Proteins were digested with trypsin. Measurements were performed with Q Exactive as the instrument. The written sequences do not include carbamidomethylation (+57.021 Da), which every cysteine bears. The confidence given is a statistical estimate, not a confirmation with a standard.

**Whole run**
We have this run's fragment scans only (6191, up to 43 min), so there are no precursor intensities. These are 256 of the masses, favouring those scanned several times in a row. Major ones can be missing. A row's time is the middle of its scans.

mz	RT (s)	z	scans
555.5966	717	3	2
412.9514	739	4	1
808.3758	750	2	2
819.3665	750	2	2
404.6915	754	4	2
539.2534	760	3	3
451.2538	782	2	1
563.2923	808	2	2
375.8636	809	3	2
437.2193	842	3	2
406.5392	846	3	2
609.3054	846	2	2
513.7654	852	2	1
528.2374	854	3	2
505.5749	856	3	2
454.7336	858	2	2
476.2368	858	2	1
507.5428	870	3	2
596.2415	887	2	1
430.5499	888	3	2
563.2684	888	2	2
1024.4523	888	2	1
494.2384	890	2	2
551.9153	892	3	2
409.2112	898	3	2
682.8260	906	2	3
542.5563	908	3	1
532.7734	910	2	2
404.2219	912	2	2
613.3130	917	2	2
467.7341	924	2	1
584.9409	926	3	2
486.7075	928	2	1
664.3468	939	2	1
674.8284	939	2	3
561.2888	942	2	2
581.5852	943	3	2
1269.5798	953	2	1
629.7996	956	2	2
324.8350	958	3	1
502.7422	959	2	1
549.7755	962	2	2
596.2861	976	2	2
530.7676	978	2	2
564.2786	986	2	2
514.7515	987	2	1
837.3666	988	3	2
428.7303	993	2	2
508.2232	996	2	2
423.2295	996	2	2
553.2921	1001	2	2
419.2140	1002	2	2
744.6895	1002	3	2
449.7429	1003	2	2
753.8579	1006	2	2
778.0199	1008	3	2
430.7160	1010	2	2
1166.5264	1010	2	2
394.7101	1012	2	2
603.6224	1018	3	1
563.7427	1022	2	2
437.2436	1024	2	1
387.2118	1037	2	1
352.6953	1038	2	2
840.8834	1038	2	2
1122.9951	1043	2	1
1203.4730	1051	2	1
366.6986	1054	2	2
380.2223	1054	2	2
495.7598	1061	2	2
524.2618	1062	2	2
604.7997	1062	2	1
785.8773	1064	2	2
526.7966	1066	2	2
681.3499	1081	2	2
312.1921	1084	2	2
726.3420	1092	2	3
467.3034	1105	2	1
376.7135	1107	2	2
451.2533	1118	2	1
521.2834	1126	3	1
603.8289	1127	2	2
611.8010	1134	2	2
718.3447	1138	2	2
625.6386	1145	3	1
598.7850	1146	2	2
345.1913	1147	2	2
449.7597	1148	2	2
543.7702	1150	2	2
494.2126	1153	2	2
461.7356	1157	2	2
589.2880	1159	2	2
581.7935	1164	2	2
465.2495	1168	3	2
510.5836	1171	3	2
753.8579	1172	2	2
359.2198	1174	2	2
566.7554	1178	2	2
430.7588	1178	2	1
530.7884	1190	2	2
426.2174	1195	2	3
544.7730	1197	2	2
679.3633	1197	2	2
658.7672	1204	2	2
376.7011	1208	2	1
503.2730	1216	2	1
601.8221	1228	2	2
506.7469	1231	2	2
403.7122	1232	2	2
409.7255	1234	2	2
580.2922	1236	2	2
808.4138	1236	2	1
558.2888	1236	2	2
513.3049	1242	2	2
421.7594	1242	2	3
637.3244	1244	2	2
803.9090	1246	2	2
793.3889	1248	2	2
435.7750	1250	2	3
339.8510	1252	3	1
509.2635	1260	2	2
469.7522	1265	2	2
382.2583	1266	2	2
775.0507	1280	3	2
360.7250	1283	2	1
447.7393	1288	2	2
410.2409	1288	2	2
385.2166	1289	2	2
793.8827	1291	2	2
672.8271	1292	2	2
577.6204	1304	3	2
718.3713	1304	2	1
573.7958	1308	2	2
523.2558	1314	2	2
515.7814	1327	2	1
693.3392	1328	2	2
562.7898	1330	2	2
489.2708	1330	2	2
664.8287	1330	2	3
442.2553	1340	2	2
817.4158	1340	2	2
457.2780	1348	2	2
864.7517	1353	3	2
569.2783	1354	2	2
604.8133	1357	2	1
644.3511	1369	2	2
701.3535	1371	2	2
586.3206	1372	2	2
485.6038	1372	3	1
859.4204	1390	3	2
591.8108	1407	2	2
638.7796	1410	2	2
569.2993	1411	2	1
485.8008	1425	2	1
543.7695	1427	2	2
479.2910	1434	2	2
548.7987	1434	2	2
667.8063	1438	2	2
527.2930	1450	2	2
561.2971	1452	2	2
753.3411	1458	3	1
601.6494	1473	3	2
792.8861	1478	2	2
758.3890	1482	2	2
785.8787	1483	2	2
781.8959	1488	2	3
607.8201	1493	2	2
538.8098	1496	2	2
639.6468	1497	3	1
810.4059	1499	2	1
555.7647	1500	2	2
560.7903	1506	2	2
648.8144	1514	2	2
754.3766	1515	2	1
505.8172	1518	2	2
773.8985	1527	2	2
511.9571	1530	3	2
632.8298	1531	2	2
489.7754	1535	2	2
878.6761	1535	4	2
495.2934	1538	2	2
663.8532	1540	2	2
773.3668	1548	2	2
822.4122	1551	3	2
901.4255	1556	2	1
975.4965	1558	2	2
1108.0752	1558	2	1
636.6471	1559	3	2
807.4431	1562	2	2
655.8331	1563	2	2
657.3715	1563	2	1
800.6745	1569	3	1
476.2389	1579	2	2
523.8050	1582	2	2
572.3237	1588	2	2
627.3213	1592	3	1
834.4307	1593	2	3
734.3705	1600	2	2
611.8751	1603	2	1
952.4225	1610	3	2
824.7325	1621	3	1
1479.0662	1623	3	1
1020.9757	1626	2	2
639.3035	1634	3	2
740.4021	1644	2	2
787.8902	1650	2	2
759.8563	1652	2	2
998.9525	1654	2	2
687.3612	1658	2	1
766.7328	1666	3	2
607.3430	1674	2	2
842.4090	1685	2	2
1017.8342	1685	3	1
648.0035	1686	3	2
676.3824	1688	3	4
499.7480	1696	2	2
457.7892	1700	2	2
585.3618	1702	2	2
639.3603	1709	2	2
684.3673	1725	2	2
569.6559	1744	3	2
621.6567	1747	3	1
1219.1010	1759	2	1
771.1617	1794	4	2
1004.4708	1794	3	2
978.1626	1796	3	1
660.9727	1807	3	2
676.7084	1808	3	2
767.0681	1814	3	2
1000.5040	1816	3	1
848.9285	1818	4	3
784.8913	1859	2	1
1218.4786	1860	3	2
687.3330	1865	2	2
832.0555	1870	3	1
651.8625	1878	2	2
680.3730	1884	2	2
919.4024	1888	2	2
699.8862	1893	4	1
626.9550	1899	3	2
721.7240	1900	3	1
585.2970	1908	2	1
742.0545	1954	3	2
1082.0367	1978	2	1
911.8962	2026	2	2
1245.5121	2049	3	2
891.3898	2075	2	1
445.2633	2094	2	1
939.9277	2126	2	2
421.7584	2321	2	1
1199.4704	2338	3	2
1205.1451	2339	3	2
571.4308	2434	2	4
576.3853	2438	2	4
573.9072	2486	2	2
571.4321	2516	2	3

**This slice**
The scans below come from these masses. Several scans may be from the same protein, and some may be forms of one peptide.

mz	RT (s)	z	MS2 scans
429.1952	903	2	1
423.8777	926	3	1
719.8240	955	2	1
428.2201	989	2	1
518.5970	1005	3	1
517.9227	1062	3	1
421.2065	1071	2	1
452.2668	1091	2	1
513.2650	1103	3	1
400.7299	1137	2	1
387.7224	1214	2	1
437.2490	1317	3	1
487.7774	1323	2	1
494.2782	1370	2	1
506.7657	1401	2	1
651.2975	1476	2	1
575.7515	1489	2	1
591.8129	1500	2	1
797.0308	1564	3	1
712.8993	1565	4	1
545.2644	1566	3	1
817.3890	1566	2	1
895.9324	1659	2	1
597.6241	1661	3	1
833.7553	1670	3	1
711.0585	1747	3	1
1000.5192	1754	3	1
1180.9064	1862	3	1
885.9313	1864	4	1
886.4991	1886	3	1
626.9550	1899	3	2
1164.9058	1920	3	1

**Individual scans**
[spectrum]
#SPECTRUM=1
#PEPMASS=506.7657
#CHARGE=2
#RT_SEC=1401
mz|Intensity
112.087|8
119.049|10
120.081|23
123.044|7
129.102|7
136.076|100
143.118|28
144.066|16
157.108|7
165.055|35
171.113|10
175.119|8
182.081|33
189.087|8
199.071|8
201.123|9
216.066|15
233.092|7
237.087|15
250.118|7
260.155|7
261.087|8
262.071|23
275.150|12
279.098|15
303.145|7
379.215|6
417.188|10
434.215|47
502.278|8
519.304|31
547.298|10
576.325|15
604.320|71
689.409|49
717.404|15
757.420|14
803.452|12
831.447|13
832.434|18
Annotated peaks:
182.081 y1 +Y
434.215 b3 +RYN
547.298 b4 +I
604.320 b5 +G
717.404 b6 +L
831.447 b7 +N
279.098 y2-NH3
303.145 b2-NH3
417.188 b3-NH3
519.304 a4
576.325 a5
689.409 a6
803.452 a7
143.118 internal IG-CO
171.113 internal IG
112.087 R-NH3 immonium
136.076 Y immonium
Leading candidate: RYNIGLNY
Estimated probability: 99%

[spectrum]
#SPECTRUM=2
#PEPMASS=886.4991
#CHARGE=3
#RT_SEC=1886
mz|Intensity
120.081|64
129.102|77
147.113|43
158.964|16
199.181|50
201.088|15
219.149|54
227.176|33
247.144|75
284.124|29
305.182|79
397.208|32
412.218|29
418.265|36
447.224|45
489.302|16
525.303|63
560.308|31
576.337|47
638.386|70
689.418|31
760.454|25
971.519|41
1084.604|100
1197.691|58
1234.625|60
Annotated peaks:
147.113 y1 +K
305.182 y3 +SA
418.265 y4 +I
489.302 y5 +A
576.337 y6 +S
689.418 y7 +L
760.454 y8 +A
1234.625 y13
247.144 b2 +VF
447.224 b4 +AE
560.308 b5 +I
971.519 b9
1084.604 b10 +I
1197.691 b11 +L
129.102 y1-H2O
219.149 a2
199.181 internal IL-CO
201.088 internal AE
227.176 internal IL
284.124 internal PDA
397.208 internal PDAI
412.218 internal KPDA
120.081 F immonium
Leading candidate: VFAEIKPDAILILGDTNSALSAISAK
Estimated probability: 99%

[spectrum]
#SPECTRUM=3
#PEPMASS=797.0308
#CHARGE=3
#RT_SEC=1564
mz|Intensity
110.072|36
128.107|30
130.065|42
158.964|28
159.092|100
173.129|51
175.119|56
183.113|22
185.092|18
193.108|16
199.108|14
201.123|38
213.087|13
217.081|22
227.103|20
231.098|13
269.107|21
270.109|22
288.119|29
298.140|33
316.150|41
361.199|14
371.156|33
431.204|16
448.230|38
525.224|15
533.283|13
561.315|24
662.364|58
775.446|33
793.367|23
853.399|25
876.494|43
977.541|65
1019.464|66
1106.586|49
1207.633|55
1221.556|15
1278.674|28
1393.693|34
Annotated peaks:
175.119 y1 +R
533.283 y4 +TWA
793.367 y6 +ME
1019.464 y8 +PE
1221.556 y10 +TT
269.107 b2 +HM
525.224 b5 +ANA
853.399 b8 +TLN
110.072 H immonium
159.092 W immonium
Leading candidate: HMANATLNWETTPEMETWAR
Estimated probability: 90%
Apparently also in the isolation window: VTDATETTITISWR/2 at m/z 797.41, with b2 201.123, b3 316.150, y2 361.199, y3 448.230, y4 561.315, y5 662.364, y6 775.446, y7 876.494, y8 977.541, y9 1106.586, y10 1207.633, y11 1278.674, y12 1393.693

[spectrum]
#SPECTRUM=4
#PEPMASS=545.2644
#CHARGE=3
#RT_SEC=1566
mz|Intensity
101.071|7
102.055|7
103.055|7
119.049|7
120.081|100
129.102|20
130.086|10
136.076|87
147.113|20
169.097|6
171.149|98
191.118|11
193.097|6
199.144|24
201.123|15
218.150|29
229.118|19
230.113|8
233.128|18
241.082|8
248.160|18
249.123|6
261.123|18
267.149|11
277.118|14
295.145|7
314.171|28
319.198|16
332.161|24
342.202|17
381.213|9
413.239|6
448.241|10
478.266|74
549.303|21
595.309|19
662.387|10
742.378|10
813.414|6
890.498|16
Annotated peaks:
147.113 y1 +K
248.160 y2 +T
319.198 y3 +A
448.241 y4 +E
595.309 y5 +F
742.378 y6 +F
813.414 y7 +A
129.102 y1-H2O
130.086 y1-NH3
101.071 Q immonium
102.055 E immonium
120.081 F immonium
136.076 Y immonium
Leading candidate: ITQEEGYAFFEATK
Estimated probability: 99%
Apparently also in the isolation window: VVDLLAPYAK/2 at m/z 544.82, with b2 199.144, y2 218.150, b3 314.171, y3 381.213, y4 478.266, y5 549.303, y6 662.387, y8 890.498

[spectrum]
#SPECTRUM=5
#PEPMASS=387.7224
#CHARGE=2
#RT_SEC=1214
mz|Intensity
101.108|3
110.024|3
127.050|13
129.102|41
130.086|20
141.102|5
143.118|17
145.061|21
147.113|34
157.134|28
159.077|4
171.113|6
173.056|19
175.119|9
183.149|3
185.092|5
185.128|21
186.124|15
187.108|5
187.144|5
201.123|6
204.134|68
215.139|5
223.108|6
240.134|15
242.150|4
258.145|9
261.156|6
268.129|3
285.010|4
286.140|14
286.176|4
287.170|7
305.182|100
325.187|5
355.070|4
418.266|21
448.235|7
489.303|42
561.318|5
Annotated peaks:
147.113 y1 +K
204.134 y2 +G
305.182 y3 +T
418.266 y4 +I
489.303 y5 +A
173.056 b2 +DG
286.140 b3 +L
129.102 y1-H2O
130.086 y1-NH3
186.124 y2-H2O
187.108 y2-NH3
287.170 y3-H2O
201.123 y4-NH3 2+
268.129 b3-H2O
145.061 a2
258.145 a3
143.118 internal GL-CO
157.134 internal LA-CO
159.077 internal TG
171.113 internal GL
185.128 internal LA
187.144 internal IT-CO
215.139 internal IT
242.150 internal GLA
286.176 internal AIT
101.108 K immonium
Leading candidate: DGLAITGK
Estimated probability: 99%

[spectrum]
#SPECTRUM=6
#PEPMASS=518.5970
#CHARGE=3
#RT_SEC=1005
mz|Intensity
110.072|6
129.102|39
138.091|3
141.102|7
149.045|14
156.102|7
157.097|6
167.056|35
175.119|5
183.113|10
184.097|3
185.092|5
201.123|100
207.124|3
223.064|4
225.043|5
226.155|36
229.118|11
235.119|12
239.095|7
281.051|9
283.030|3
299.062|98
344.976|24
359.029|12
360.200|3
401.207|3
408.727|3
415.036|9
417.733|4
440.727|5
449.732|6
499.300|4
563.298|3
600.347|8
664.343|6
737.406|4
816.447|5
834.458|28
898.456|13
Annotated peaks:
175.119 y1 +R
563.298 y4 +LM(ox)Q
664.343 y5 +T
401.207 y6 2+ +H
898.456 y7 +P
449.732 y7 2+
229.118 b2 +DL
499.300 y4-CH4SO
600.347 y5-CH4SO
737.406 y6-CH4SO
834.458 y7-CH4SO
417.733 y7-CH4SO 2+
440.727 y7-H2O 2+
201.123 a2
110.072 H immonium
Leading candidate: DLDSPKPHTLM(ox)QR
Estimated probability: 99%

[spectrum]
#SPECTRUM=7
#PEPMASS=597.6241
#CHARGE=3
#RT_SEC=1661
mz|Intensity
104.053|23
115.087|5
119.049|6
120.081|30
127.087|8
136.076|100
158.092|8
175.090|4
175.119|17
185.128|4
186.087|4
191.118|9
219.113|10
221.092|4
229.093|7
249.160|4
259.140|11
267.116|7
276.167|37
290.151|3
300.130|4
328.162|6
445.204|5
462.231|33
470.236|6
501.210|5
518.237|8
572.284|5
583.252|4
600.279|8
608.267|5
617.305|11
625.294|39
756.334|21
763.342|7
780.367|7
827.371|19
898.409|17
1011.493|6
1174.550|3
Annotated peaks:
175.119 y1 +R
276.167 y2 +T
462.231 y4 +GE
625.294 y5 +Y
756.334 y6 +M
827.371 y7 +A
898.409 y8 +A
1011.493 y9 +L
1174.550 y10 +Y
219.113 b2 +FA
290.151 b3 +A
518.237 b5 +NN
617.305 b6 +V
780.367 b7 +Y
158.092 y1-NH3
259.140 y2-NH3
445.204 y4-NH3
608.267 y5-NH3
501.210 b5-NH3
600.279 b6-NH3
763.342 b7-NH3
191.118 a2
185.128 internal LA
186.087 internal AN
221.092 internal YG
229.093 internal NN
300.130 internal ANN
328.162 internal NNV
104.053 M immonium
120.081 F immonium
136.076 Y immonium
Leading candidate: FAANNVYLAAMYGETR
Estimated probability: 99%

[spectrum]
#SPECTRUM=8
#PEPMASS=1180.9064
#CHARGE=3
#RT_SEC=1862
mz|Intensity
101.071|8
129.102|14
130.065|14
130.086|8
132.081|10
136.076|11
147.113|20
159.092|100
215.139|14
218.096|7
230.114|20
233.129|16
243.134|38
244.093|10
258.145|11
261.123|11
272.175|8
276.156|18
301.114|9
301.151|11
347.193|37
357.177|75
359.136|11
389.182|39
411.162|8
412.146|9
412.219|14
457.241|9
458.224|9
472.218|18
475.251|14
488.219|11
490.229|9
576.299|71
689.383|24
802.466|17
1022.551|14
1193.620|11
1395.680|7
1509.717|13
Annotated peaks:
147.113 y1 +K
276.156 y2 +E
347.193 y3 +A
475.251 y4 +Q
576.299 y5 +T
689.383 y6 +I
802.466 y7 +L
1022.551 y9 +GY
1193.620 y11 +GN
1509.717 y14 +DSN
243.134 b2 +IE
357.177 b3 +N
488.219 b4 +M
129.102 y1-H2O
130.086 y1-NH3
258.145 y2-H2O
457.241 y4-H2O
458.224 y4-NH3
215.139 a2
230.114 internal QT
233.129 internal PY-CO
244.093 internal EN
261.123 internal PY
301.114 internal QGD
301.151 internal TQA
359.136 internal GDW
389.182 internal PYQ
472.218 internal GDWL
490.229 internal PYQT
101.071 Q immonium
136.076 Y immonium
159.092 W immonium
Leading candidate: IENMPYQTTLQQGDWLIDSNGNGYLITQAEK
Estimated probability: 90%

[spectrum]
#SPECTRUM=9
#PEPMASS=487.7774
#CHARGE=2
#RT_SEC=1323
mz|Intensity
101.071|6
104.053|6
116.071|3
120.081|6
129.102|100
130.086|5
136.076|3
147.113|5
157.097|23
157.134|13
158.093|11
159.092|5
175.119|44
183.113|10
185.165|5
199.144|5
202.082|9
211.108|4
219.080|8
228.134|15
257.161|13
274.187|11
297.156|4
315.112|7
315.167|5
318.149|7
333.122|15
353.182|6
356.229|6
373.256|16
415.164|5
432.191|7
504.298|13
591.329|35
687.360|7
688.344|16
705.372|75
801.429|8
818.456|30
Annotated peaks:
175.119 y1 +R
274.187 y2 +V
373.256 y3 +V
504.298 y4 +M
591.329 y5 +S
705.372 y6 +N
818.456 y7 +I
157.097 b2 +GV
158.093 y1-NH3
257.161 y2-NH3
356.229 y3-NH3
687.360 y6-H2O
688.344 y6-NH3
801.429 y7-NH3
129.102 a2
199.144 internal VV
202.082 internal NS
219.080 internal SM
228.134 internal IN
297.156 internal INS-H2O
315.112 internal NSM-H2O
315.167 internal INS
318.149 internal SMV
333.122 internal NSM
432.191 internal NSMV
104.053 M immonium
Leading candidate: GVINSMVVR
Estimated probability: 99%

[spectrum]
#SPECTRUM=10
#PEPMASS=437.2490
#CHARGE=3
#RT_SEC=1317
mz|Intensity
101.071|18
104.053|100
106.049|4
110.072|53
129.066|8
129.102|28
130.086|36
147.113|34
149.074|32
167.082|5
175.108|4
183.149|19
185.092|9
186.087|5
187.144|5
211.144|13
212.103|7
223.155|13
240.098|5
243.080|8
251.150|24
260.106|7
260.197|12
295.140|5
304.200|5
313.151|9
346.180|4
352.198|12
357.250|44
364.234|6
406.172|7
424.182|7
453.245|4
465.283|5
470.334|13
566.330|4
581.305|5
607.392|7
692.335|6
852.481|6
Annotated peaks:
147.113 y1 +K
260.197 y2 +L
357.250 y3 +P
470.334 y4 +L
607.392 y5 +H
304.200 y5 2+
260.106 b2 +MQ
129.102 y1-H2O
130.086 y1-NH3
243.080 b2-NH3
129.066 internal GA
183.149 internal LP-CO
186.087 internal QG
211.144 internal LP
223.155 internal IH-CO
251.150 internal IH
352.198 internal TIH
364.234 internal IHL
453.245 internal TTIH
465.283 internal TIHL
101.071 Q immonium
104.053 M immonium
110.072 H immonium
Leading candidate: MQGATTIHLPLK
Estimated probability: 99%

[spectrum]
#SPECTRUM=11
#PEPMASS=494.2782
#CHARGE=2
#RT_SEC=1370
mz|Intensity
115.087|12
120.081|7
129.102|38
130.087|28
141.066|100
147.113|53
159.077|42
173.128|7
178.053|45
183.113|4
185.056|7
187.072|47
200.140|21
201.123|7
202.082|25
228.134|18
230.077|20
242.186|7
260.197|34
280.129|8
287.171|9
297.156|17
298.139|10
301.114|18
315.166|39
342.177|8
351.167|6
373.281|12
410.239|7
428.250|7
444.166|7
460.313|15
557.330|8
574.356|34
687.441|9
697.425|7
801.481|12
Annotated peaks:
147.113 y1 +K
260.197 y2 +L
373.281 y3 +L
460.313 y4 +S
574.356 y5 +N
687.441 y6 +I
801.481 y7 +N
187.072 b2 +AD
301.114 b3 +N
129.102 y1-H2O
130.087 y1-NH3
242.186 y2-H2O
557.330 y5-NH3
159.077 a2
173.128 internal SL-CO
183.113 internal SL-H2O
200.140 internal NI-CO
201.123 internal SL
202.082 internal NS
228.134 internal NI
230.077 internal DN
297.156 internal INS-H2O
315.166 internal INS
342.177 internal NIN
428.250 internal INSL
Leading candidate: ADNINSLLK
Estimated probability: 99%

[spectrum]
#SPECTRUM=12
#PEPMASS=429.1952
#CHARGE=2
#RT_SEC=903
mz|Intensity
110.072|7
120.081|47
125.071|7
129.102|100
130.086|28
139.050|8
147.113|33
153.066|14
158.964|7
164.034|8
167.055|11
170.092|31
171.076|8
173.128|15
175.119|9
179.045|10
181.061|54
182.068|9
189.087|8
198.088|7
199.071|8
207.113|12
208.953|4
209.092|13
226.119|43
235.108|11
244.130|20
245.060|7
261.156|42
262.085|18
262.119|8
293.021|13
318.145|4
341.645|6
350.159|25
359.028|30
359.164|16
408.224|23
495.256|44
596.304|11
Annotated peaks:
147.113 y1 +K
261.156 y2 +N
408.224 y3 +F
495.256 y4 +S
596.304 y5 +T
262.085 b2 +NM(ox)
129.102 y1-H2O
130.086 y1-NH3
244.130 y2-NH3
198.088 b2-CH4SO
245.060 b2-NH3
120.081 F immonium
Leading candidate: NM(ox)TSFNK
Estimated probability: 99%

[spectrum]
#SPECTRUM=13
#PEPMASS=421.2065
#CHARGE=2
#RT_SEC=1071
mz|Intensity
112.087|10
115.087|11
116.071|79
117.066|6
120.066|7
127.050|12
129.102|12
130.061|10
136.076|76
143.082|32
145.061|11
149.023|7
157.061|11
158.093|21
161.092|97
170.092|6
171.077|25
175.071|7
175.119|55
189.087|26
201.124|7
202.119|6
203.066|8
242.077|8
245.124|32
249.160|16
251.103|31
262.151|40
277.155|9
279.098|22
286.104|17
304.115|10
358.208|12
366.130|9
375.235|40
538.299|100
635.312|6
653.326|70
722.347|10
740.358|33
Annotated peaks:
175.119 y1 +R
262.151 y2 +S
375.235 y3 +L
538.299 y4 +Y
653.326 y5 +D
740.358 y6 +S
189.087 b2 +TS
304.115 b3 +D
158.093 y1-NH3
245.124 y2-NH3
358.208 y3-NH3
635.312 y5-H2O
722.347 y6-H2O
171.077 b2-H2O
286.104 b3-H2O
161.092 a2
175.071 internal SD-CO
201.124 internal LS
203.066 internal SD
249.160 internal YL-CO
251.103 internal DY-CO
277.155 internal YL
279.098 internal DY
366.130 internal SDY
112.087 R-NH3 immonium
136.076 Y immonium
Leading candidate: TSDYLSR
Estimated probability: 99%

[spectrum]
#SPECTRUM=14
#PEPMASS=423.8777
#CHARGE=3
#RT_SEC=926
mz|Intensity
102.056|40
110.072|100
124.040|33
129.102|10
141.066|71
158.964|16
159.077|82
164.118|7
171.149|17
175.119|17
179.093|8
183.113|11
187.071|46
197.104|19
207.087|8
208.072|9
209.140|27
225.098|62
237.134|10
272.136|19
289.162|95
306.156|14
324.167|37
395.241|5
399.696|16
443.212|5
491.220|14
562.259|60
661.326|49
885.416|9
Annotated peaks:
175.119 y1 +R
289.162 y2 +N
491.220 y4 +SD
562.259 y5 +A
661.326 y6 +V
399.696 y7 2+ +H
885.416 y8 +S
443.212 y8 2+
187.071 b2 +GE
272.136 y2-NH3
159.077 a2
197.104 internal SH-CO
207.087 internal SH-H2O
209.140 internal HV-CO
225.098 internal SH
237.134 internal HV
306.156 internal VSH-H2O
324.167 internal VSH
102.056 E immonium
110.072 H immonium
Leading candidate: GEVVSHVASDNR
Estimated probability: 99%

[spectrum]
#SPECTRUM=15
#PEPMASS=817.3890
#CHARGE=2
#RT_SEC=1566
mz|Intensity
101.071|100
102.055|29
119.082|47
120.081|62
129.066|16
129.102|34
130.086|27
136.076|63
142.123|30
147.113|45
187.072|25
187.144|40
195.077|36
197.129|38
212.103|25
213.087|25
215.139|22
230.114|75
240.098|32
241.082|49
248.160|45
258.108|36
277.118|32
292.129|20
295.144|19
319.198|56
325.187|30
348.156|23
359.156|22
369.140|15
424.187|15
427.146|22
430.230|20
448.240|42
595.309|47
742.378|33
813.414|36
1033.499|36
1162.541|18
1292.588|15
The same neutral mass as scan 4, in a different charge state and at about the same time. The peaks in common include scan 4's y1, y2, y3, y4, y5, y6 and y7.
Annotated peaks:
147.113 y1 +K
248.160 y2 +T
319.198 y3 +A
448.240 y4 +E
595.309 y5 +F
742.378 y6 +F
813.414 y7 +A
1033.499 y9 +GY
1162.541 y10 +E
215.139 b2 +IT
129.102 y1-H2O
130.086 y1-NH3
430.230 y4-H2O
197.129 b2-H2O
325.187 b3-H2O
187.144 a2
187.072 internal EG
212.103 internal TQ-H2O
230.114 internal TQ
240.098 internal QE-H2O
258.108 internal QE
277.118 internal FE
292.129 internal GYA
295.144 internal FF
348.156 internal FEA
359.156 internal TQE
424.187 internal FFE
101.071 Q immonium
102.055 E immonium
120.081 F immonium
136.076 Y immonium
Leading candidate: ITQEEGYAFFEATK
Estimated probability: 99%

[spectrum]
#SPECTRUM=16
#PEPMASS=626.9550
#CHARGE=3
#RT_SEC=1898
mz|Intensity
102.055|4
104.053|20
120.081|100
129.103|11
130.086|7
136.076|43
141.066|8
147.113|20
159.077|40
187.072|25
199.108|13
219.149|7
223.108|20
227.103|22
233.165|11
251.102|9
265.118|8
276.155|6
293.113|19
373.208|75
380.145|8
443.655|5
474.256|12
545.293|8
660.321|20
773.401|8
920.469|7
Annotated peaks:
147.113 y1 +K
276.155 y2 +E
373.208 y3 +P
474.256 y4 +T
545.293 y5 +A
660.321 y6 +D
773.401 y7 +L
920.469 y8 +F
187.072 b2 +DA
129.103 y1-H2O
130.086 y1-NH3
159.077 a2
199.108 internal TP
223.108 internal SY-CO
227.103 internal PE
251.102 internal SY
265.118 internal YE-CO
293.113 internal YE
380.145 internal SYE
102.055 E immonium
104.053 M immonium
120.081 F immonium
136.076 Y immonium
Leading candidate: DASYEYMVFLDATPEK
Estimated probability: 99%

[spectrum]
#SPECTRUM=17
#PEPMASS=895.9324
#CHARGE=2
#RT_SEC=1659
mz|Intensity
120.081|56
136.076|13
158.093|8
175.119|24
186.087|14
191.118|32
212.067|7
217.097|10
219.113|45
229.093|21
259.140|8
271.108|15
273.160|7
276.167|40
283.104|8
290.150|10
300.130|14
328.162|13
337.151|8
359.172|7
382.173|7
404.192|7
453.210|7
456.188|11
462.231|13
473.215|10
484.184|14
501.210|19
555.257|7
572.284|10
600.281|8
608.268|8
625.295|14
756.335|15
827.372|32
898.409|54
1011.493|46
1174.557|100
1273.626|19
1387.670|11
Same neutral mass as scan 7, in a different charge state and at about the same time. Recurring here: scan 7's y2, y4, y5, y6, y7, y8, y9 and y10.
Annotated peaks:
175.119 y1 +R
276.167 y2 +T
462.231 y4 +GE
625.295 y5 +Y
756.335 y6 +M
827.372 y7 +A
898.409 y8 +A
1011.493 y9 +L
1174.557 y10 +Y
1273.626 y11 +V
1387.670 y12 +N
219.113 b2 +FA
290.150 b3 +A
404.192 b4 +N
158.093 y1-NH3
259.140 y2-NH3
608.268 y5-NH3
501.210 b5-NH3
600.281 b6-NH3
191.118 a2
186.087 internal AN
229.093 internal NN
300.130 internal ANN
328.162 internal NNV
120.081 F immonium
136.076 Y immonium
Leading candidate: FAANNVYLAAMYGETR
Estimated probability: 99%

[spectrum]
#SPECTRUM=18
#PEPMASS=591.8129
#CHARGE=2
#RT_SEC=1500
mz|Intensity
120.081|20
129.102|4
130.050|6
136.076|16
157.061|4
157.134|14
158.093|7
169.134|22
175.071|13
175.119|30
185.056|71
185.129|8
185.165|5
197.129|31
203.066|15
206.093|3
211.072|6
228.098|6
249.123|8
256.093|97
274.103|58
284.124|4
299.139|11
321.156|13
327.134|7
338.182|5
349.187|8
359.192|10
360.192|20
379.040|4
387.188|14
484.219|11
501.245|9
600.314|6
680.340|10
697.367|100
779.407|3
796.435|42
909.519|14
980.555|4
Annotated peaks:
175.119 y1 +R
338.182 y2 +Y
501.245 y3 +Y
600.314 y4 +V
697.367 y5 +P
349.187 y5 2+
796.435 y6 +V
909.519 y7 +I
980.555 y8 +A
203.066 b2 +DS
274.103 b3 +A
387.188 b4 +I
158.093 y1-NH3
321.156 y2-NH3
484.219 y3-NH3
680.340 y5-NH3
779.407 y6-NH3
185.056 b2-H2O
256.093 b3-H2O
175.071 a2
359.192 a4
157.134 internal AI-CO
169.134 internal VP-CO
185.129 internal AI
197.129 internal VP
299.139 internal YY-CO
327.134 internal YY
360.192 internal PVY
136.076 Y immonium
Leading candidate: DSAIVPVYYR
Estimated probability: 99%

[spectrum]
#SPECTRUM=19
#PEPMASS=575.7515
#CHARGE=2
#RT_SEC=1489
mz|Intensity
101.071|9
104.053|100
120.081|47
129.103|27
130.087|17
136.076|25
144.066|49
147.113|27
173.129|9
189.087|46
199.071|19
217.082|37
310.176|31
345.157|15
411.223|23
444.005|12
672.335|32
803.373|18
Annotated peaks:
147.113 y1 +K
310.176 y2 +Y
411.223 y3 +T
672.335 y6 +GGF
803.373 y7 +M
217.082 b2 +DT
129.103 y1-H2O
130.087 y1-NH3
199.071 b2-H2O
189.087 a2
104.053 M immonium
120.081 F immonium
136.076 Y immonium
Leading candidate: DTMMGGFTYK
Estimated probability: 99%

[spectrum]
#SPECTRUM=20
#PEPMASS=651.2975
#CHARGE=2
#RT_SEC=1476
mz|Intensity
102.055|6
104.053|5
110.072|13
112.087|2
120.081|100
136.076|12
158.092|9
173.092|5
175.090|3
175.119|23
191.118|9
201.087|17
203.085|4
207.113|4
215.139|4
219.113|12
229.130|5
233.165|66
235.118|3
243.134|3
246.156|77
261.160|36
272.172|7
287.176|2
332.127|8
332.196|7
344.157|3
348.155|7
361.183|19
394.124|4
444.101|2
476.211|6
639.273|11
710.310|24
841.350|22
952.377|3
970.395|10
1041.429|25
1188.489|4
Annotated peaks:
175.119 y1 +R
246.156 y2 +A
361.183 y3 +D
476.211 y4 +D
639.273 y5 +Y
710.310 y6 +A
841.350 y7 +M
970.395 y8 +E
1041.429 y9 +A
1188.489 y10 +F
261.160 b2 +LF
332.196 b3 +A
158.092 y1-NH3
229.130 y2-NH3
344.157 y3-NH3
952.377 y8-H2O
233.165 a2
173.092 internal AE-CO
175.090 internal MA-CO
191.118 internal FA-CO
201.087 internal AE
203.085 internal MA
219.113 internal FA
332.127 internal AEM
348.155 internal FAE
394.124 internal YDD
102.055 E immonium
104.053 M immonium
112.087 R-NH3 immonium
120.081 F immonium
136.076 Y immonium
Leading candidate: LFAEMAYDDAR
Estimated probability: 99%

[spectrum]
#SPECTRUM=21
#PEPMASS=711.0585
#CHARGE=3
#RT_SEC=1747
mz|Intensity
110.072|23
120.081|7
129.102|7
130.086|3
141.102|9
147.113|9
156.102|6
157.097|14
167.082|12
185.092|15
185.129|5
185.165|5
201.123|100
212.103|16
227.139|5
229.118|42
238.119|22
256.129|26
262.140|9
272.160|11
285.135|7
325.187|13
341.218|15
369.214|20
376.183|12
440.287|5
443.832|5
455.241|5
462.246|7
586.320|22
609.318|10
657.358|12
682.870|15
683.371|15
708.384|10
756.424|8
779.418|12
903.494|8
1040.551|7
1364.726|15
Annotated peaks:
147.113 y1 +K
262.140 y2 +D
376.183 y3 +N
586.320 y5 +PI
657.358 y6 +A
756.424 y7 +V
903.494 y8 +F
1040.551 y9 +H
1364.726 y12 +PNI
682.870 y12 2+
229.118 b2 +DI
129.102 y1-H2O
130.086 y1-NH3
201.123 a2
272.160 a3
157.097 internal PS-CO
167.082 internal PS-H2O
185.092 internal PS
185.129 internal IA
212.103 internal PN
238.119 internal APS-H2O
256.129 internal APS
285.135 internal HF
325.187 internal PNI
369.214 internal IAPS
455.241 internal HFVA
462.246 internal PNIH
609.318 internal PNIHF
708.384 internal PNIHFV
110.072 H immonium
120.081 F immonium
683.371 y12 2+ M+1
Leading candidate: DIAPSALVPNIHFVAPINDK
Estimated probability: 99%

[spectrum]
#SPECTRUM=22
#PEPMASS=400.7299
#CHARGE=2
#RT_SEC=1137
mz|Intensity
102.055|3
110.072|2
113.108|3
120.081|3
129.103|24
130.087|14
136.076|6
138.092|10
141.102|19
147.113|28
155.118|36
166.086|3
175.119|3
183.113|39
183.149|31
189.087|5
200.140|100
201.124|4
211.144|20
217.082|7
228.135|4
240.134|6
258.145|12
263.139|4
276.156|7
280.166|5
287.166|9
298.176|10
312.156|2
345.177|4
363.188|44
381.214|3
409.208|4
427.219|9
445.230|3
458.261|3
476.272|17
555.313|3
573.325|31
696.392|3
Annotated peaks:
147.113 y1 +K
276.156 y2 +E
363.188 y3 +S
476.272 y4 +L
573.325 y5 +P
287.166 y5 2+
228.135 b2 +NL
129.103 y1-H2O
130.087 y1-NH3
258.145 y2-H2O
345.177 y3-H2O
458.261 y4-H2O
555.313 y5-H2O
200.140 a2
183.113 internal LS-H2O
183.149 internal LP-CO
189.087 internal SE-CO
201.124 internal LS
211.144 internal LP
217.082 internal SE
280.166 internal PLS-H2O
298.176 internal PLS
427.219 internal PLSE
102.055 E immonium
Leading candidate: NLPLSEK
Estimated probability: 99%

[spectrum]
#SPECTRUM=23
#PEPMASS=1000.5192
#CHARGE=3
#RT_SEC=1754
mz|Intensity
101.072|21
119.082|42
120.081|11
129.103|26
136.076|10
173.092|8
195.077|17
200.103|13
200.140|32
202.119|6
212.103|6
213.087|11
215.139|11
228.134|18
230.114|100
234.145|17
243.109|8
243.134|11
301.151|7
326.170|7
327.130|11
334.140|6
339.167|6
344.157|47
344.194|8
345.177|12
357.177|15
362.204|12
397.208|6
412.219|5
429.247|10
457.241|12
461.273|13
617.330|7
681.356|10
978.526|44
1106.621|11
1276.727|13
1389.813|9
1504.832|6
Annotated peaks:
234.145 y2 +SK
362.204 y3 +Q
461.273 y4 +V
681.356 y6 +GY
978.526 y9 +PSL
1106.621 y10 +K
1276.727 y12 +GL
1389.813 y13 +L
1504.832 y14 +D
230.114 b2 +TQ
344.157 b3 +N
457.241 b4 +I
129.103 y1-H2O
344.194 y3-H2O
345.177 y3-NH3
173.092 y3-NH3 2+
212.103 b2-H2O
213.087 b2-NH3
327.130 b3-NH3
202.119 a2
429.247 a4
200.103 internal AQ
200.140 internal NI-CO
215.139 internal LT
228.134 internal NI
243.109 internal QN
243.134 internal IE
301.151 internal TAQ
334.140 internal DFA
339.167 internal NIE-H2O
357.177 internal NIE
617.330 internal PSLGYV
101.072 Q immonium
120.081 F immonium
136.076 Y immonium
Leading candidate: TQNIELTAQYDFADLGLKPSLGYVQSK
Estimated probability: 90%

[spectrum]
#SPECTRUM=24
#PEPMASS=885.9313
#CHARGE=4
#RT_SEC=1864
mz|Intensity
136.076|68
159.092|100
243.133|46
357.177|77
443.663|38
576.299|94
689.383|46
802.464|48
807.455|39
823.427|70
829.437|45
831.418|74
Same neutral mass as scan 8, at another charge and at about the same time. Recurring here: scan 8's b2, b3, y5, y6 and y7.
Annotated peaks:
576.299 y5
689.383 y6 +I
802.464 y7 +L
243.133 b2 +IE
357.177 b3 +N
136.076 Y immonium
159.092 W immonium
Leading candidate: IENMPYQTTLQQGDWLIDSNGNGYLITQAEK
Estimated probability: 60%

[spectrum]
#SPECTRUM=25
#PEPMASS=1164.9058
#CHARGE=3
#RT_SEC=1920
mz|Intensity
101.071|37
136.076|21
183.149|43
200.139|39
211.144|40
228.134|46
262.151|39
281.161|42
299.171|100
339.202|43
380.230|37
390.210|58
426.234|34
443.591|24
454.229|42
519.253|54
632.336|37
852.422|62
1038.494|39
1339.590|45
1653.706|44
Annotated peaks:
262.151 y2 +SR
390.210 y3 +Q
519.253 y4 +E
632.336 y5 +L
852.422 y7 +GY
1038.494 y8 +W
1339.590 y11 +GDE
1653.706 y14 +GQE
228.134 b2 +QV
299.171 b3 +A
281.161 b3-H2O
380.230 b4-H2O
101.071 a1
200.139 a2
183.149 internal PL-CO
211.144 internal PL
339.202 internal QPL
426.234 internal PLSQ
454.229 internal PLQD
136.076 Y immonium
Leading candidate: QVAVPLSQPLQDYSVTLGQEGDEWGYLEQSR
Estimated probability: 90%

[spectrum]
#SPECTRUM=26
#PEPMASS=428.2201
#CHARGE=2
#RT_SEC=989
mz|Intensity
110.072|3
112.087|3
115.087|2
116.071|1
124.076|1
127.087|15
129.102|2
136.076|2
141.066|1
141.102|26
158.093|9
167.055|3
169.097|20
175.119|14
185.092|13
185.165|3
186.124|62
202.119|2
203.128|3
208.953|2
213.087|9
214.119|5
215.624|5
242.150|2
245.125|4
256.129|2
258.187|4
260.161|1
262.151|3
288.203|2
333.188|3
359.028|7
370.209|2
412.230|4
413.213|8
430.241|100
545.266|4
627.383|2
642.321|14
Annotated peaks:
175.119 y1 +R
262.151 y2 +S
333.188 y3 +A
430.241 y4 +P
215.624 y4 2+
545.266 y5 +D
642.321 y6 +P
214.119 b2 +NV
158.093 y1-NH3
245.125 y2-NH3
412.230 y4-H2O
413.213 y4-NH3
186.124 a2
141.102 internal PA-CO
169.097 internal PA
185.092 internal PD-CO
213.087 internal PD
256.129 internal PAS
112.087 R-NH3 immonium
Leading candidate: NVPDPASR
Estimated probability: 99%

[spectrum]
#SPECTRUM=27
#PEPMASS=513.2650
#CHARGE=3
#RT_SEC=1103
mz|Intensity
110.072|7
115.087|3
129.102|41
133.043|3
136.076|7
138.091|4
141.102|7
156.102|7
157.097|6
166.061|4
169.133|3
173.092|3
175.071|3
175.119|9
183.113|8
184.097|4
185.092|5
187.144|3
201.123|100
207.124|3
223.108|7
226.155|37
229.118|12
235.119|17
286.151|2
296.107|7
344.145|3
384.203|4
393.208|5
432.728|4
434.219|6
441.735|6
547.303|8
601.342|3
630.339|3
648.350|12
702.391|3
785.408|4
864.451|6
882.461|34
Against scan 6, the neutral mass is about 16.00 Da lighter. Recurring here: scan 6's b2 and y1. Moved by the same mass, divided by the ion's charge: scan 6's y4 to 547.303, y5 to 648.350, y6 2+ to 393.208, y7 to 882.461, y7 2+ to 441.735.
Annotated peaks:
175.119 y1 +R
434.219 y3 +MQ
547.303 y4 +L
648.350 y5 +T
785.408 y6 +H
393.208 y6 2+
882.461 y7 +P
441.735 y7 2+
229.118 b2 +DL
344.145 b3 +D
286.151 y2-NH3
630.339 y5-H2O
384.203 y6-H2O 2+
864.451 y7-H2O
432.728 y7-H2O 2+
201.123 a2
157.097 internal SP-CO
185.092 internal SP
207.124 internal PH-CO
226.155 internal PK
235.119 internal PH
110.072 H immonium
Leading candidate: DLDSPKPHTLMQR
Estimated probability: 99%

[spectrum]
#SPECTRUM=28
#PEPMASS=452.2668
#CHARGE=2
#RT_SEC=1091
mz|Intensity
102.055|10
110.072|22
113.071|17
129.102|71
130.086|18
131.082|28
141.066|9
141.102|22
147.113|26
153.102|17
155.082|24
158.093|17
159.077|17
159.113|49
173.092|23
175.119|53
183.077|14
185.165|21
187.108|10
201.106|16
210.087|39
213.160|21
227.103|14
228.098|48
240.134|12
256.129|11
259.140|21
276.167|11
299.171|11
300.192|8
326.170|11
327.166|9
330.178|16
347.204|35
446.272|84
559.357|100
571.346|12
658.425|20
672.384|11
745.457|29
Annotated peaks:
175.119 y1 +R
276.167 y2 +T
347.204 y3 +A
446.272 y4 +V
559.357 y5 +I
658.425 y6 +V
745.457 y7 +S
159.077 b2 +AS
158.093 y1-NH3
259.140 y2-NH3
330.178 y3-NH3
141.066 b2-H2O
228.098 b3-H2O
327.166 b4-H2O
131.082 a2
155.082 internal AT-H2O
159.113 internal SV-CO
173.092 internal AT
185.165 internal VI-CO
187.108 internal SV
213.160 internal VI
300.192 internal SVI
Leading candidate: ASSVIVATR
Estimated probability: 99%

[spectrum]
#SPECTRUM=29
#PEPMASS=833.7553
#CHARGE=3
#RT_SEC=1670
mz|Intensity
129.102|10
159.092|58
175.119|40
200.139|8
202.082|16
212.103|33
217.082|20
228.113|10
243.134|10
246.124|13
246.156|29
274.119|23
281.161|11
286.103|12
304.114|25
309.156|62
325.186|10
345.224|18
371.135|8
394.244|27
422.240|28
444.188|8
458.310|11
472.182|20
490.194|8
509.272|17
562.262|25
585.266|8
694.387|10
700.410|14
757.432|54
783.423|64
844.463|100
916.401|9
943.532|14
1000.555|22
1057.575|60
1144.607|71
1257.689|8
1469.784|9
Annotated peaks:
175.119 y1 +R
246.156 y2 +A
345.224 y3 +V
458.310 y4 +L
700.410 y6 +NQ
757.432 y7 +G
844.463 y8 +S
943.532 y9 +V
1000.555 y10 +G
1057.575 y11 +G
1144.607 y12 +S
1257.689 y13 +I
783.423 y16 2+ +PPN
217.082 b2 +TD
304.114 b3 +S
490.194 b4 +W
286.103 b3-H2O
472.182 b4-H2O
585.266 b5-H2O
916.401 b8-H2O
202.082 internal SGG
212.103 internal PN
243.134 internal LE
246.124 internal SW-CO
274.119 internal SW
309.156 internal PPN
325.186 internal PNI
422.240 internal PPNI
509.272 internal PPNIS
159.092 W immonium
Leading candidate: TDSWLETTPPNISGGVSGNQLVAR
Estimated probability: 99%

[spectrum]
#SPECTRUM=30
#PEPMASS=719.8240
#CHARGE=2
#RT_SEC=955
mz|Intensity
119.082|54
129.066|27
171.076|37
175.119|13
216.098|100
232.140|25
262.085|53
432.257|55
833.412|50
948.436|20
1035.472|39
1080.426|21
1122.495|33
Annotated peaks:
175.119 y1 +R
232.140 y2 +G
432.257 y4 +SI
833.412 y8
948.436 y9 +D
1035.472 y10 +S
1122.495 y11 +S
216.098 b2 +TN
Leading candidate: TNTSSDGTQDSIGR
Estimated probability: 99%

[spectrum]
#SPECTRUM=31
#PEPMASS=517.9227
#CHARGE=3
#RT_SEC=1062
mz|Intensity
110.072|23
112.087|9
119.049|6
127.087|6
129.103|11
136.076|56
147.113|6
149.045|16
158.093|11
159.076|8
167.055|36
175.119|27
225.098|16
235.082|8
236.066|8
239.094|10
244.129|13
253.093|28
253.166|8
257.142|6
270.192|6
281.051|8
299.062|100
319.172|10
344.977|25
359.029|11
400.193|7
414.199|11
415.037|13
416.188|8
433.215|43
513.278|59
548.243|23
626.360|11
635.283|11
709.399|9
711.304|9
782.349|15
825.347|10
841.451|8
Annotated peaks:
175.119 y1 +R
319.172 y3 +GS
433.215 y4 +N
548.243 y5 +D
711.304 y6 +Y
825.347 y7 +N
270.192 b2 +IR
513.278 b4 +QD
257.142 b4 2+
626.360 b5 +L
841.451 b7 +TN
158.093 y1-NH3
416.188 y4-NH3
253.166 b2-NH3
127.087 b2-NH3 2+
709.399 b6-H2O
400.193 internal RQD
112.087 R-NH3 immonium
136.076 Y immonium
Leading candidate: IRQDLTNYDNGSR
Estimated probability: 99%

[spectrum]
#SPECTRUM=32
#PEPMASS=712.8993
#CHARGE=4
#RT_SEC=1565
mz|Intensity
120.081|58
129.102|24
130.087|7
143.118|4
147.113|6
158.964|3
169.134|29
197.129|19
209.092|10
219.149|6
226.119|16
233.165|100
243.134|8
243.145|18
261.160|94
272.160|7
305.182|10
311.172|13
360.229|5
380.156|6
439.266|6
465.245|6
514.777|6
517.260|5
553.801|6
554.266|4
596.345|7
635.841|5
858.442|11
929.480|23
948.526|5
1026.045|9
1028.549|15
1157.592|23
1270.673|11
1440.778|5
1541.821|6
Annotated peaks:
147.113 y1 +K
305.182 y3 +GT
517.260 y5 +PD
858.442 y8 +NAR
929.480 y9 +A
465.245 y9 2+
1028.549 y10 +V
514.777 y10 2+
1157.592 y11 +E
1270.673 y12 +I
635.841 y12 2+
1440.778 y14 +GL
1541.821 y15 +T
1026.045 y21 2+
261.160 b2 +IF
360.229 b3 +V
129.102 y1-H2O
130.087 y1-NH3
439.266 b4-H2O
233.165 a2
169.134 internal VP-CO
197.129 internal VP
226.119 internal PAG
243.134 internal IE
243.145 internal NK
272.160 internal GLT
311.172 internal PVN
120.081 F immonium
Leading candidate: IFVPVNKPAGNGLTGLIEVANARPDGTK
Estimated probability: 90%

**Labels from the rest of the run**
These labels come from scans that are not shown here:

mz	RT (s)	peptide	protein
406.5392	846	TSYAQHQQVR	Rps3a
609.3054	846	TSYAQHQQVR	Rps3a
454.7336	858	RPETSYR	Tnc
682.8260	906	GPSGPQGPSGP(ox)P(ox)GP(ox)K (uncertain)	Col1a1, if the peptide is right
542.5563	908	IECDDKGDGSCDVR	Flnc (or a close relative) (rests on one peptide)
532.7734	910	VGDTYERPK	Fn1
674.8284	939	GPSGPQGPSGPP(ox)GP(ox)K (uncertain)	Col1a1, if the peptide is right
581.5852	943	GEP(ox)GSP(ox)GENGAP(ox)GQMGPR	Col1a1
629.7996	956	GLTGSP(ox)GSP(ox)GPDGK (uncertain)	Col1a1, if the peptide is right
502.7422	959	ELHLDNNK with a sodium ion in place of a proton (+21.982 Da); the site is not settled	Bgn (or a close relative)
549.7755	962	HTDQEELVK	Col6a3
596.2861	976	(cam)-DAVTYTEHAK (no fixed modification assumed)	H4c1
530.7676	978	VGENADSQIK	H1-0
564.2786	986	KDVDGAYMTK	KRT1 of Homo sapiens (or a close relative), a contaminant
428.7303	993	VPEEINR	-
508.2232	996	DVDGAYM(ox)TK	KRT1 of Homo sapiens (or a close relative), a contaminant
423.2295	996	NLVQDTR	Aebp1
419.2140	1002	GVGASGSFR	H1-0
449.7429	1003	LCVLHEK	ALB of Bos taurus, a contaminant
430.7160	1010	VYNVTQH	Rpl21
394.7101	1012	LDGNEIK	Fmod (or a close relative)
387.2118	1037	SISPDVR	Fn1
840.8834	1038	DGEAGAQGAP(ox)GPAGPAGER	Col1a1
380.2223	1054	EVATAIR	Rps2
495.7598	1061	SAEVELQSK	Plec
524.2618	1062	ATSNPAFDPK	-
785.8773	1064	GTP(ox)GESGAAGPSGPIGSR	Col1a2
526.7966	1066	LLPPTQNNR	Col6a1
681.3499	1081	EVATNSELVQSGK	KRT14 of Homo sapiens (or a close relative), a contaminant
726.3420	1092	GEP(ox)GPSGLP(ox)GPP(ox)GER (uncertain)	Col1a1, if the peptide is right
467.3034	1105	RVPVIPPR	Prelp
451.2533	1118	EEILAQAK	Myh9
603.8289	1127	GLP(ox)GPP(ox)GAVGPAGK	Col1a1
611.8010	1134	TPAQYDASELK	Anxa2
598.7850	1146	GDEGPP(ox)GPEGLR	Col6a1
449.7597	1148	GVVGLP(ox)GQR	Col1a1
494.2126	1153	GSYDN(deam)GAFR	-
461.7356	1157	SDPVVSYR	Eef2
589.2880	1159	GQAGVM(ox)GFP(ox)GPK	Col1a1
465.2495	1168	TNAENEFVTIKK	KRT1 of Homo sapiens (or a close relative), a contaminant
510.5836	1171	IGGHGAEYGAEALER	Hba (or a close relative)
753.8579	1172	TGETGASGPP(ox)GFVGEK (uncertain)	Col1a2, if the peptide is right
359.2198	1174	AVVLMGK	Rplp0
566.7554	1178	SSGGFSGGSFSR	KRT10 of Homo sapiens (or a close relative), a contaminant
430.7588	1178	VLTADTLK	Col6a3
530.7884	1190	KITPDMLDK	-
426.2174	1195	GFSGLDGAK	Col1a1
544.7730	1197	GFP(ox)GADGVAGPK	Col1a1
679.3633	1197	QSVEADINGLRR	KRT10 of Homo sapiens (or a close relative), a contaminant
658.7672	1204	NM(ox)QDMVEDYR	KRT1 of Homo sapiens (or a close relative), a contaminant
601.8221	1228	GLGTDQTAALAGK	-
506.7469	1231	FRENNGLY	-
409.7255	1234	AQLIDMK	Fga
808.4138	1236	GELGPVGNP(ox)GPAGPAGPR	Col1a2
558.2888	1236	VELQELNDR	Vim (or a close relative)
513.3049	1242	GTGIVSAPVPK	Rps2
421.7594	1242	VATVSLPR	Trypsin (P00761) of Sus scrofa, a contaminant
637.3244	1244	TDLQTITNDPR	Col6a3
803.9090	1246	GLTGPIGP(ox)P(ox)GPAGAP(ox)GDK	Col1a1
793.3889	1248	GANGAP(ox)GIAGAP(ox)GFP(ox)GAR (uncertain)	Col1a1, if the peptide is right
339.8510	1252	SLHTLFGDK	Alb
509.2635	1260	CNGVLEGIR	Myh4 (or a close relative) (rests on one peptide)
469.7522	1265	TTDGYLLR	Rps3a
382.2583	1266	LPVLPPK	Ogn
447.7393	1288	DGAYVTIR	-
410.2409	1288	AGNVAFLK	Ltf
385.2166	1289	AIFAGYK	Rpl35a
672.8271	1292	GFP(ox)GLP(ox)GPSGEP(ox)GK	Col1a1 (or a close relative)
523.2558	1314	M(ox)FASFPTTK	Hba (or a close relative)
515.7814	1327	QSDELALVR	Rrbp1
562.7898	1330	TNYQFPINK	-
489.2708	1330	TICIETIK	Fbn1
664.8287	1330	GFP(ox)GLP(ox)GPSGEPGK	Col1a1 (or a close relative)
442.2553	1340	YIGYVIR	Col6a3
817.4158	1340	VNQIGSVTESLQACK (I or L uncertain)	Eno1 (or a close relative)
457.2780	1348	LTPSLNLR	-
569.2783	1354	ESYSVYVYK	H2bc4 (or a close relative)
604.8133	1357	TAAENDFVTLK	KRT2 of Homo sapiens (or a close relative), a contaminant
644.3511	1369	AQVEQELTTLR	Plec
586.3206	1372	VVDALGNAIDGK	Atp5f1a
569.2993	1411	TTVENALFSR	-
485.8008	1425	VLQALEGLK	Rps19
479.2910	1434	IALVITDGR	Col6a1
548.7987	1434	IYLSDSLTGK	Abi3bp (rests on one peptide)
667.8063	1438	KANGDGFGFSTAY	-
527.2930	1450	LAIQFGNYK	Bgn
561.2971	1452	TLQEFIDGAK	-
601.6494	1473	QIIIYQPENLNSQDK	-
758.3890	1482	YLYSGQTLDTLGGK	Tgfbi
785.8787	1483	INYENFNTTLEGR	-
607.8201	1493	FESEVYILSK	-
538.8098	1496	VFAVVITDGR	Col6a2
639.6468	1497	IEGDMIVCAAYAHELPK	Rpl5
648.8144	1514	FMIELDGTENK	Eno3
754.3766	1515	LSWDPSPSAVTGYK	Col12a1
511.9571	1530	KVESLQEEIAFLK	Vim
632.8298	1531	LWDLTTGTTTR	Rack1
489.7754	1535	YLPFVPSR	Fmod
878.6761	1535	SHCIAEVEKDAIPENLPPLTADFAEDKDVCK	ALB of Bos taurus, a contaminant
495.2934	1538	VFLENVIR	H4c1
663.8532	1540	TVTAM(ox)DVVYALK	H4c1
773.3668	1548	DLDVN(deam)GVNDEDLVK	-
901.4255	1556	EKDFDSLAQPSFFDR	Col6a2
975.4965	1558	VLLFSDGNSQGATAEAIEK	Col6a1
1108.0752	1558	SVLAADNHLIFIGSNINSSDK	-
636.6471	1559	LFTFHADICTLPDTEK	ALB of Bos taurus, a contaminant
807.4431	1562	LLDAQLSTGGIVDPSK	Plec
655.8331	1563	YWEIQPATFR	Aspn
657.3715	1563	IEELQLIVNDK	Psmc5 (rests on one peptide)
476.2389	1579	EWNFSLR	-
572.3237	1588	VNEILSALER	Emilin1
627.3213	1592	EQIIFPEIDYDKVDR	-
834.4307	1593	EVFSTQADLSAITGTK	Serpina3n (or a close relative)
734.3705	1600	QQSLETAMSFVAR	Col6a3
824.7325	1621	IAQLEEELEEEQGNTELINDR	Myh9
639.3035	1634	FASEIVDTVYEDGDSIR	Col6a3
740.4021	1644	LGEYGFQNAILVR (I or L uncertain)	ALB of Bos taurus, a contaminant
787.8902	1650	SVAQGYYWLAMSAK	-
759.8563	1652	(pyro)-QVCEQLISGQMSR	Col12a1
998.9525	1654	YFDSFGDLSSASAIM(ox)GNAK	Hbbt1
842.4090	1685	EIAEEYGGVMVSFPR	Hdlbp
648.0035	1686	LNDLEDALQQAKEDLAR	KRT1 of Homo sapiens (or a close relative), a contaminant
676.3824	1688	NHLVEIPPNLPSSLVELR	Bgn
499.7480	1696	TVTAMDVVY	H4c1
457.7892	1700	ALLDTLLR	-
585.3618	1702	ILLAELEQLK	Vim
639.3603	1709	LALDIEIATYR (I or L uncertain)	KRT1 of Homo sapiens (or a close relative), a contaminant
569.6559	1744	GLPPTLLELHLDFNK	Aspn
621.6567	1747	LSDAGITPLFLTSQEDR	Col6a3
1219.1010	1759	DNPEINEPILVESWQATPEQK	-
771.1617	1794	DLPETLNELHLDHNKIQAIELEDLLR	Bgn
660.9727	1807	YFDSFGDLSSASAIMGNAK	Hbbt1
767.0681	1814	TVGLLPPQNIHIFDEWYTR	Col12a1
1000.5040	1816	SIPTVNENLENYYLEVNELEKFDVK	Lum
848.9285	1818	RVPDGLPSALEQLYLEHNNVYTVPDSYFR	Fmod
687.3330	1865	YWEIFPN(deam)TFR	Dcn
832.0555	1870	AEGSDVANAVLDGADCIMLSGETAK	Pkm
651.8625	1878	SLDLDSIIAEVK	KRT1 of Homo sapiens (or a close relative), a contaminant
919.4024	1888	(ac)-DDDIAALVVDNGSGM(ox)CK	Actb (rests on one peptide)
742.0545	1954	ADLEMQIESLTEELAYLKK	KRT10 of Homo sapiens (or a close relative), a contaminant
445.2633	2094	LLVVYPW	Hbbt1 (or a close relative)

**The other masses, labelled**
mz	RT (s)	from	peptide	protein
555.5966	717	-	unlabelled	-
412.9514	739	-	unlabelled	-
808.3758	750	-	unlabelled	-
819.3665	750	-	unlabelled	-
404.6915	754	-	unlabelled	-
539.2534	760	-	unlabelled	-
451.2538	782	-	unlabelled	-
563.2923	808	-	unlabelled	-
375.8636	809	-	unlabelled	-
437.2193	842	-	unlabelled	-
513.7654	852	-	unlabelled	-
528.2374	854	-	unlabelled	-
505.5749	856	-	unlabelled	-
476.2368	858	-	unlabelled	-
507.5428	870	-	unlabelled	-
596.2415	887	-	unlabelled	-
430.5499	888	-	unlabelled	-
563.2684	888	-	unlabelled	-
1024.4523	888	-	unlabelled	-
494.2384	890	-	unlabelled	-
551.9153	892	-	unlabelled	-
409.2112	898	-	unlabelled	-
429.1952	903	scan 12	NM(ox)TSFNK	-
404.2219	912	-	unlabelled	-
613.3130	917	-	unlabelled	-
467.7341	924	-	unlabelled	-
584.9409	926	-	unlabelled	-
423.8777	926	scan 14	GEVVSHVASDNR	-
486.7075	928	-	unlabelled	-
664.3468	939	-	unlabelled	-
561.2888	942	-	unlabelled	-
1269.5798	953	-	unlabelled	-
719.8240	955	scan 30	TNTSSDGTQDSIGR	-
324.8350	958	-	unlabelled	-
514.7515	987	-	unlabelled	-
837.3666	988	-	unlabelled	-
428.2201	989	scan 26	NVPDPASR	-
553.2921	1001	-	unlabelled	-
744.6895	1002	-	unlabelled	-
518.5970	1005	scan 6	DLDSPKPHTLM(ox)QR	-
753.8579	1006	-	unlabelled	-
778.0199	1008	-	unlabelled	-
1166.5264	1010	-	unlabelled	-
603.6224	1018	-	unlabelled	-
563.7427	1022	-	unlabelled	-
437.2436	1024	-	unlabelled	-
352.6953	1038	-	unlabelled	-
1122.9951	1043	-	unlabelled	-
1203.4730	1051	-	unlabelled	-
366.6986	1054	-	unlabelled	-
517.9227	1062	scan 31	IRQDLTNYDNGSR	-
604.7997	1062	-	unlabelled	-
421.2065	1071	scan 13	TSDYLSR	-
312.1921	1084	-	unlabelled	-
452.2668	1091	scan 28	ASSVIVATR	-
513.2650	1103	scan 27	DLDSPKPHTLMQR	-
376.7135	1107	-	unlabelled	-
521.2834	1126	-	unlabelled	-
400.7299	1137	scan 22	NLPLSEK	-
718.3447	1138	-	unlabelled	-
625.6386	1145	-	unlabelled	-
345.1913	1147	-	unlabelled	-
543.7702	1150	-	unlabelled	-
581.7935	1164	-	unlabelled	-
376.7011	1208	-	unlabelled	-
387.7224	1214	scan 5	DGLAITGK	-
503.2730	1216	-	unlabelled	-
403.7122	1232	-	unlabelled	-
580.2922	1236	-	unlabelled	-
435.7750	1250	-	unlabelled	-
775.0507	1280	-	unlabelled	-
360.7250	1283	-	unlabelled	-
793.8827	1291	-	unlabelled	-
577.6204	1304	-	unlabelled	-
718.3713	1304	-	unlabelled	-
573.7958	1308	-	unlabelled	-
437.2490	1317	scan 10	MQGATTIHLPLK	-
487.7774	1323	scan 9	GVINSMVVR	-
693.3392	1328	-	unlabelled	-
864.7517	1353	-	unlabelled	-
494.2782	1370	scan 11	ADNINSLLK	-
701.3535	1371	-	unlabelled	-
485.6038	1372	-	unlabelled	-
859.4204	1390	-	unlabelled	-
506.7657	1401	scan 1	RYNIGLNY	-
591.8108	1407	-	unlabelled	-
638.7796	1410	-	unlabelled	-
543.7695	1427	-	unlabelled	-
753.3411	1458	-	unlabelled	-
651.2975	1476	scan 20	LFAEMAYDDAR	-
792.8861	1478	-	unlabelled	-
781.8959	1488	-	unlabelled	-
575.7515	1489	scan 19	DTMMGGFTYK	-
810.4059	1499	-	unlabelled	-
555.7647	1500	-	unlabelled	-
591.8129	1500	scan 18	DSAIVPVYYR	-
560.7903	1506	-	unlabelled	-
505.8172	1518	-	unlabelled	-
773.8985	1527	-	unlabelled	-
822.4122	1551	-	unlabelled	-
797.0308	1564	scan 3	HMANATLNWETTPEMETWAR	-
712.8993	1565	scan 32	IFVPVNKPAGNGLTGLIEVANARPDGTK	-
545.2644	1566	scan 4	ITQEEGYAFFEATK	-
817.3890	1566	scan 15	ITQEEGYAFFEATK	-
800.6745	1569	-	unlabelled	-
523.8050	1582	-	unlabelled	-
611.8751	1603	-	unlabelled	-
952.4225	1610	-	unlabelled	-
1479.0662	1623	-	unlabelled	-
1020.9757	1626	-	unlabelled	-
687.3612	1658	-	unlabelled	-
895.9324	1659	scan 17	FAANNVYLAAMYGETR	-
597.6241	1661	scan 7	FAANNVYLAAMYGETR	-
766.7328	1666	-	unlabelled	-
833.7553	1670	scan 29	TDSWLETTPPNISGGVSGNQLVAR	-
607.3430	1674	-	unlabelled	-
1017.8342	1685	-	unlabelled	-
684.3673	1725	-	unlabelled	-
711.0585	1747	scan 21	DIAPSALVPNIHFVAPINDK	-
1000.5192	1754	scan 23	TQNIELTAQYDFADLGLKPSLGYVQSK	-
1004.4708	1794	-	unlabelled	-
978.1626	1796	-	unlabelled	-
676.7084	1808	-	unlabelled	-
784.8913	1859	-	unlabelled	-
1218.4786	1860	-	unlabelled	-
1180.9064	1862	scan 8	IENMPYQTTLQQGDWLIDSNGNGYLITQAEK	-
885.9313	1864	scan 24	IENMPYQTTLQQGDWLIDSNGNGYLITQAEK (uncertain)	-
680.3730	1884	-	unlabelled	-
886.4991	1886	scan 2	VFAEIKPDAILILGDTNSALSAISAK	-
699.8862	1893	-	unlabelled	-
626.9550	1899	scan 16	DASYEYMVFLDATPEK	-
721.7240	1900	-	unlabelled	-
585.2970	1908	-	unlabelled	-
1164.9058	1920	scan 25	QVAVPLSQPLQDYSVTLGQEGDEWGYLEQSR	-
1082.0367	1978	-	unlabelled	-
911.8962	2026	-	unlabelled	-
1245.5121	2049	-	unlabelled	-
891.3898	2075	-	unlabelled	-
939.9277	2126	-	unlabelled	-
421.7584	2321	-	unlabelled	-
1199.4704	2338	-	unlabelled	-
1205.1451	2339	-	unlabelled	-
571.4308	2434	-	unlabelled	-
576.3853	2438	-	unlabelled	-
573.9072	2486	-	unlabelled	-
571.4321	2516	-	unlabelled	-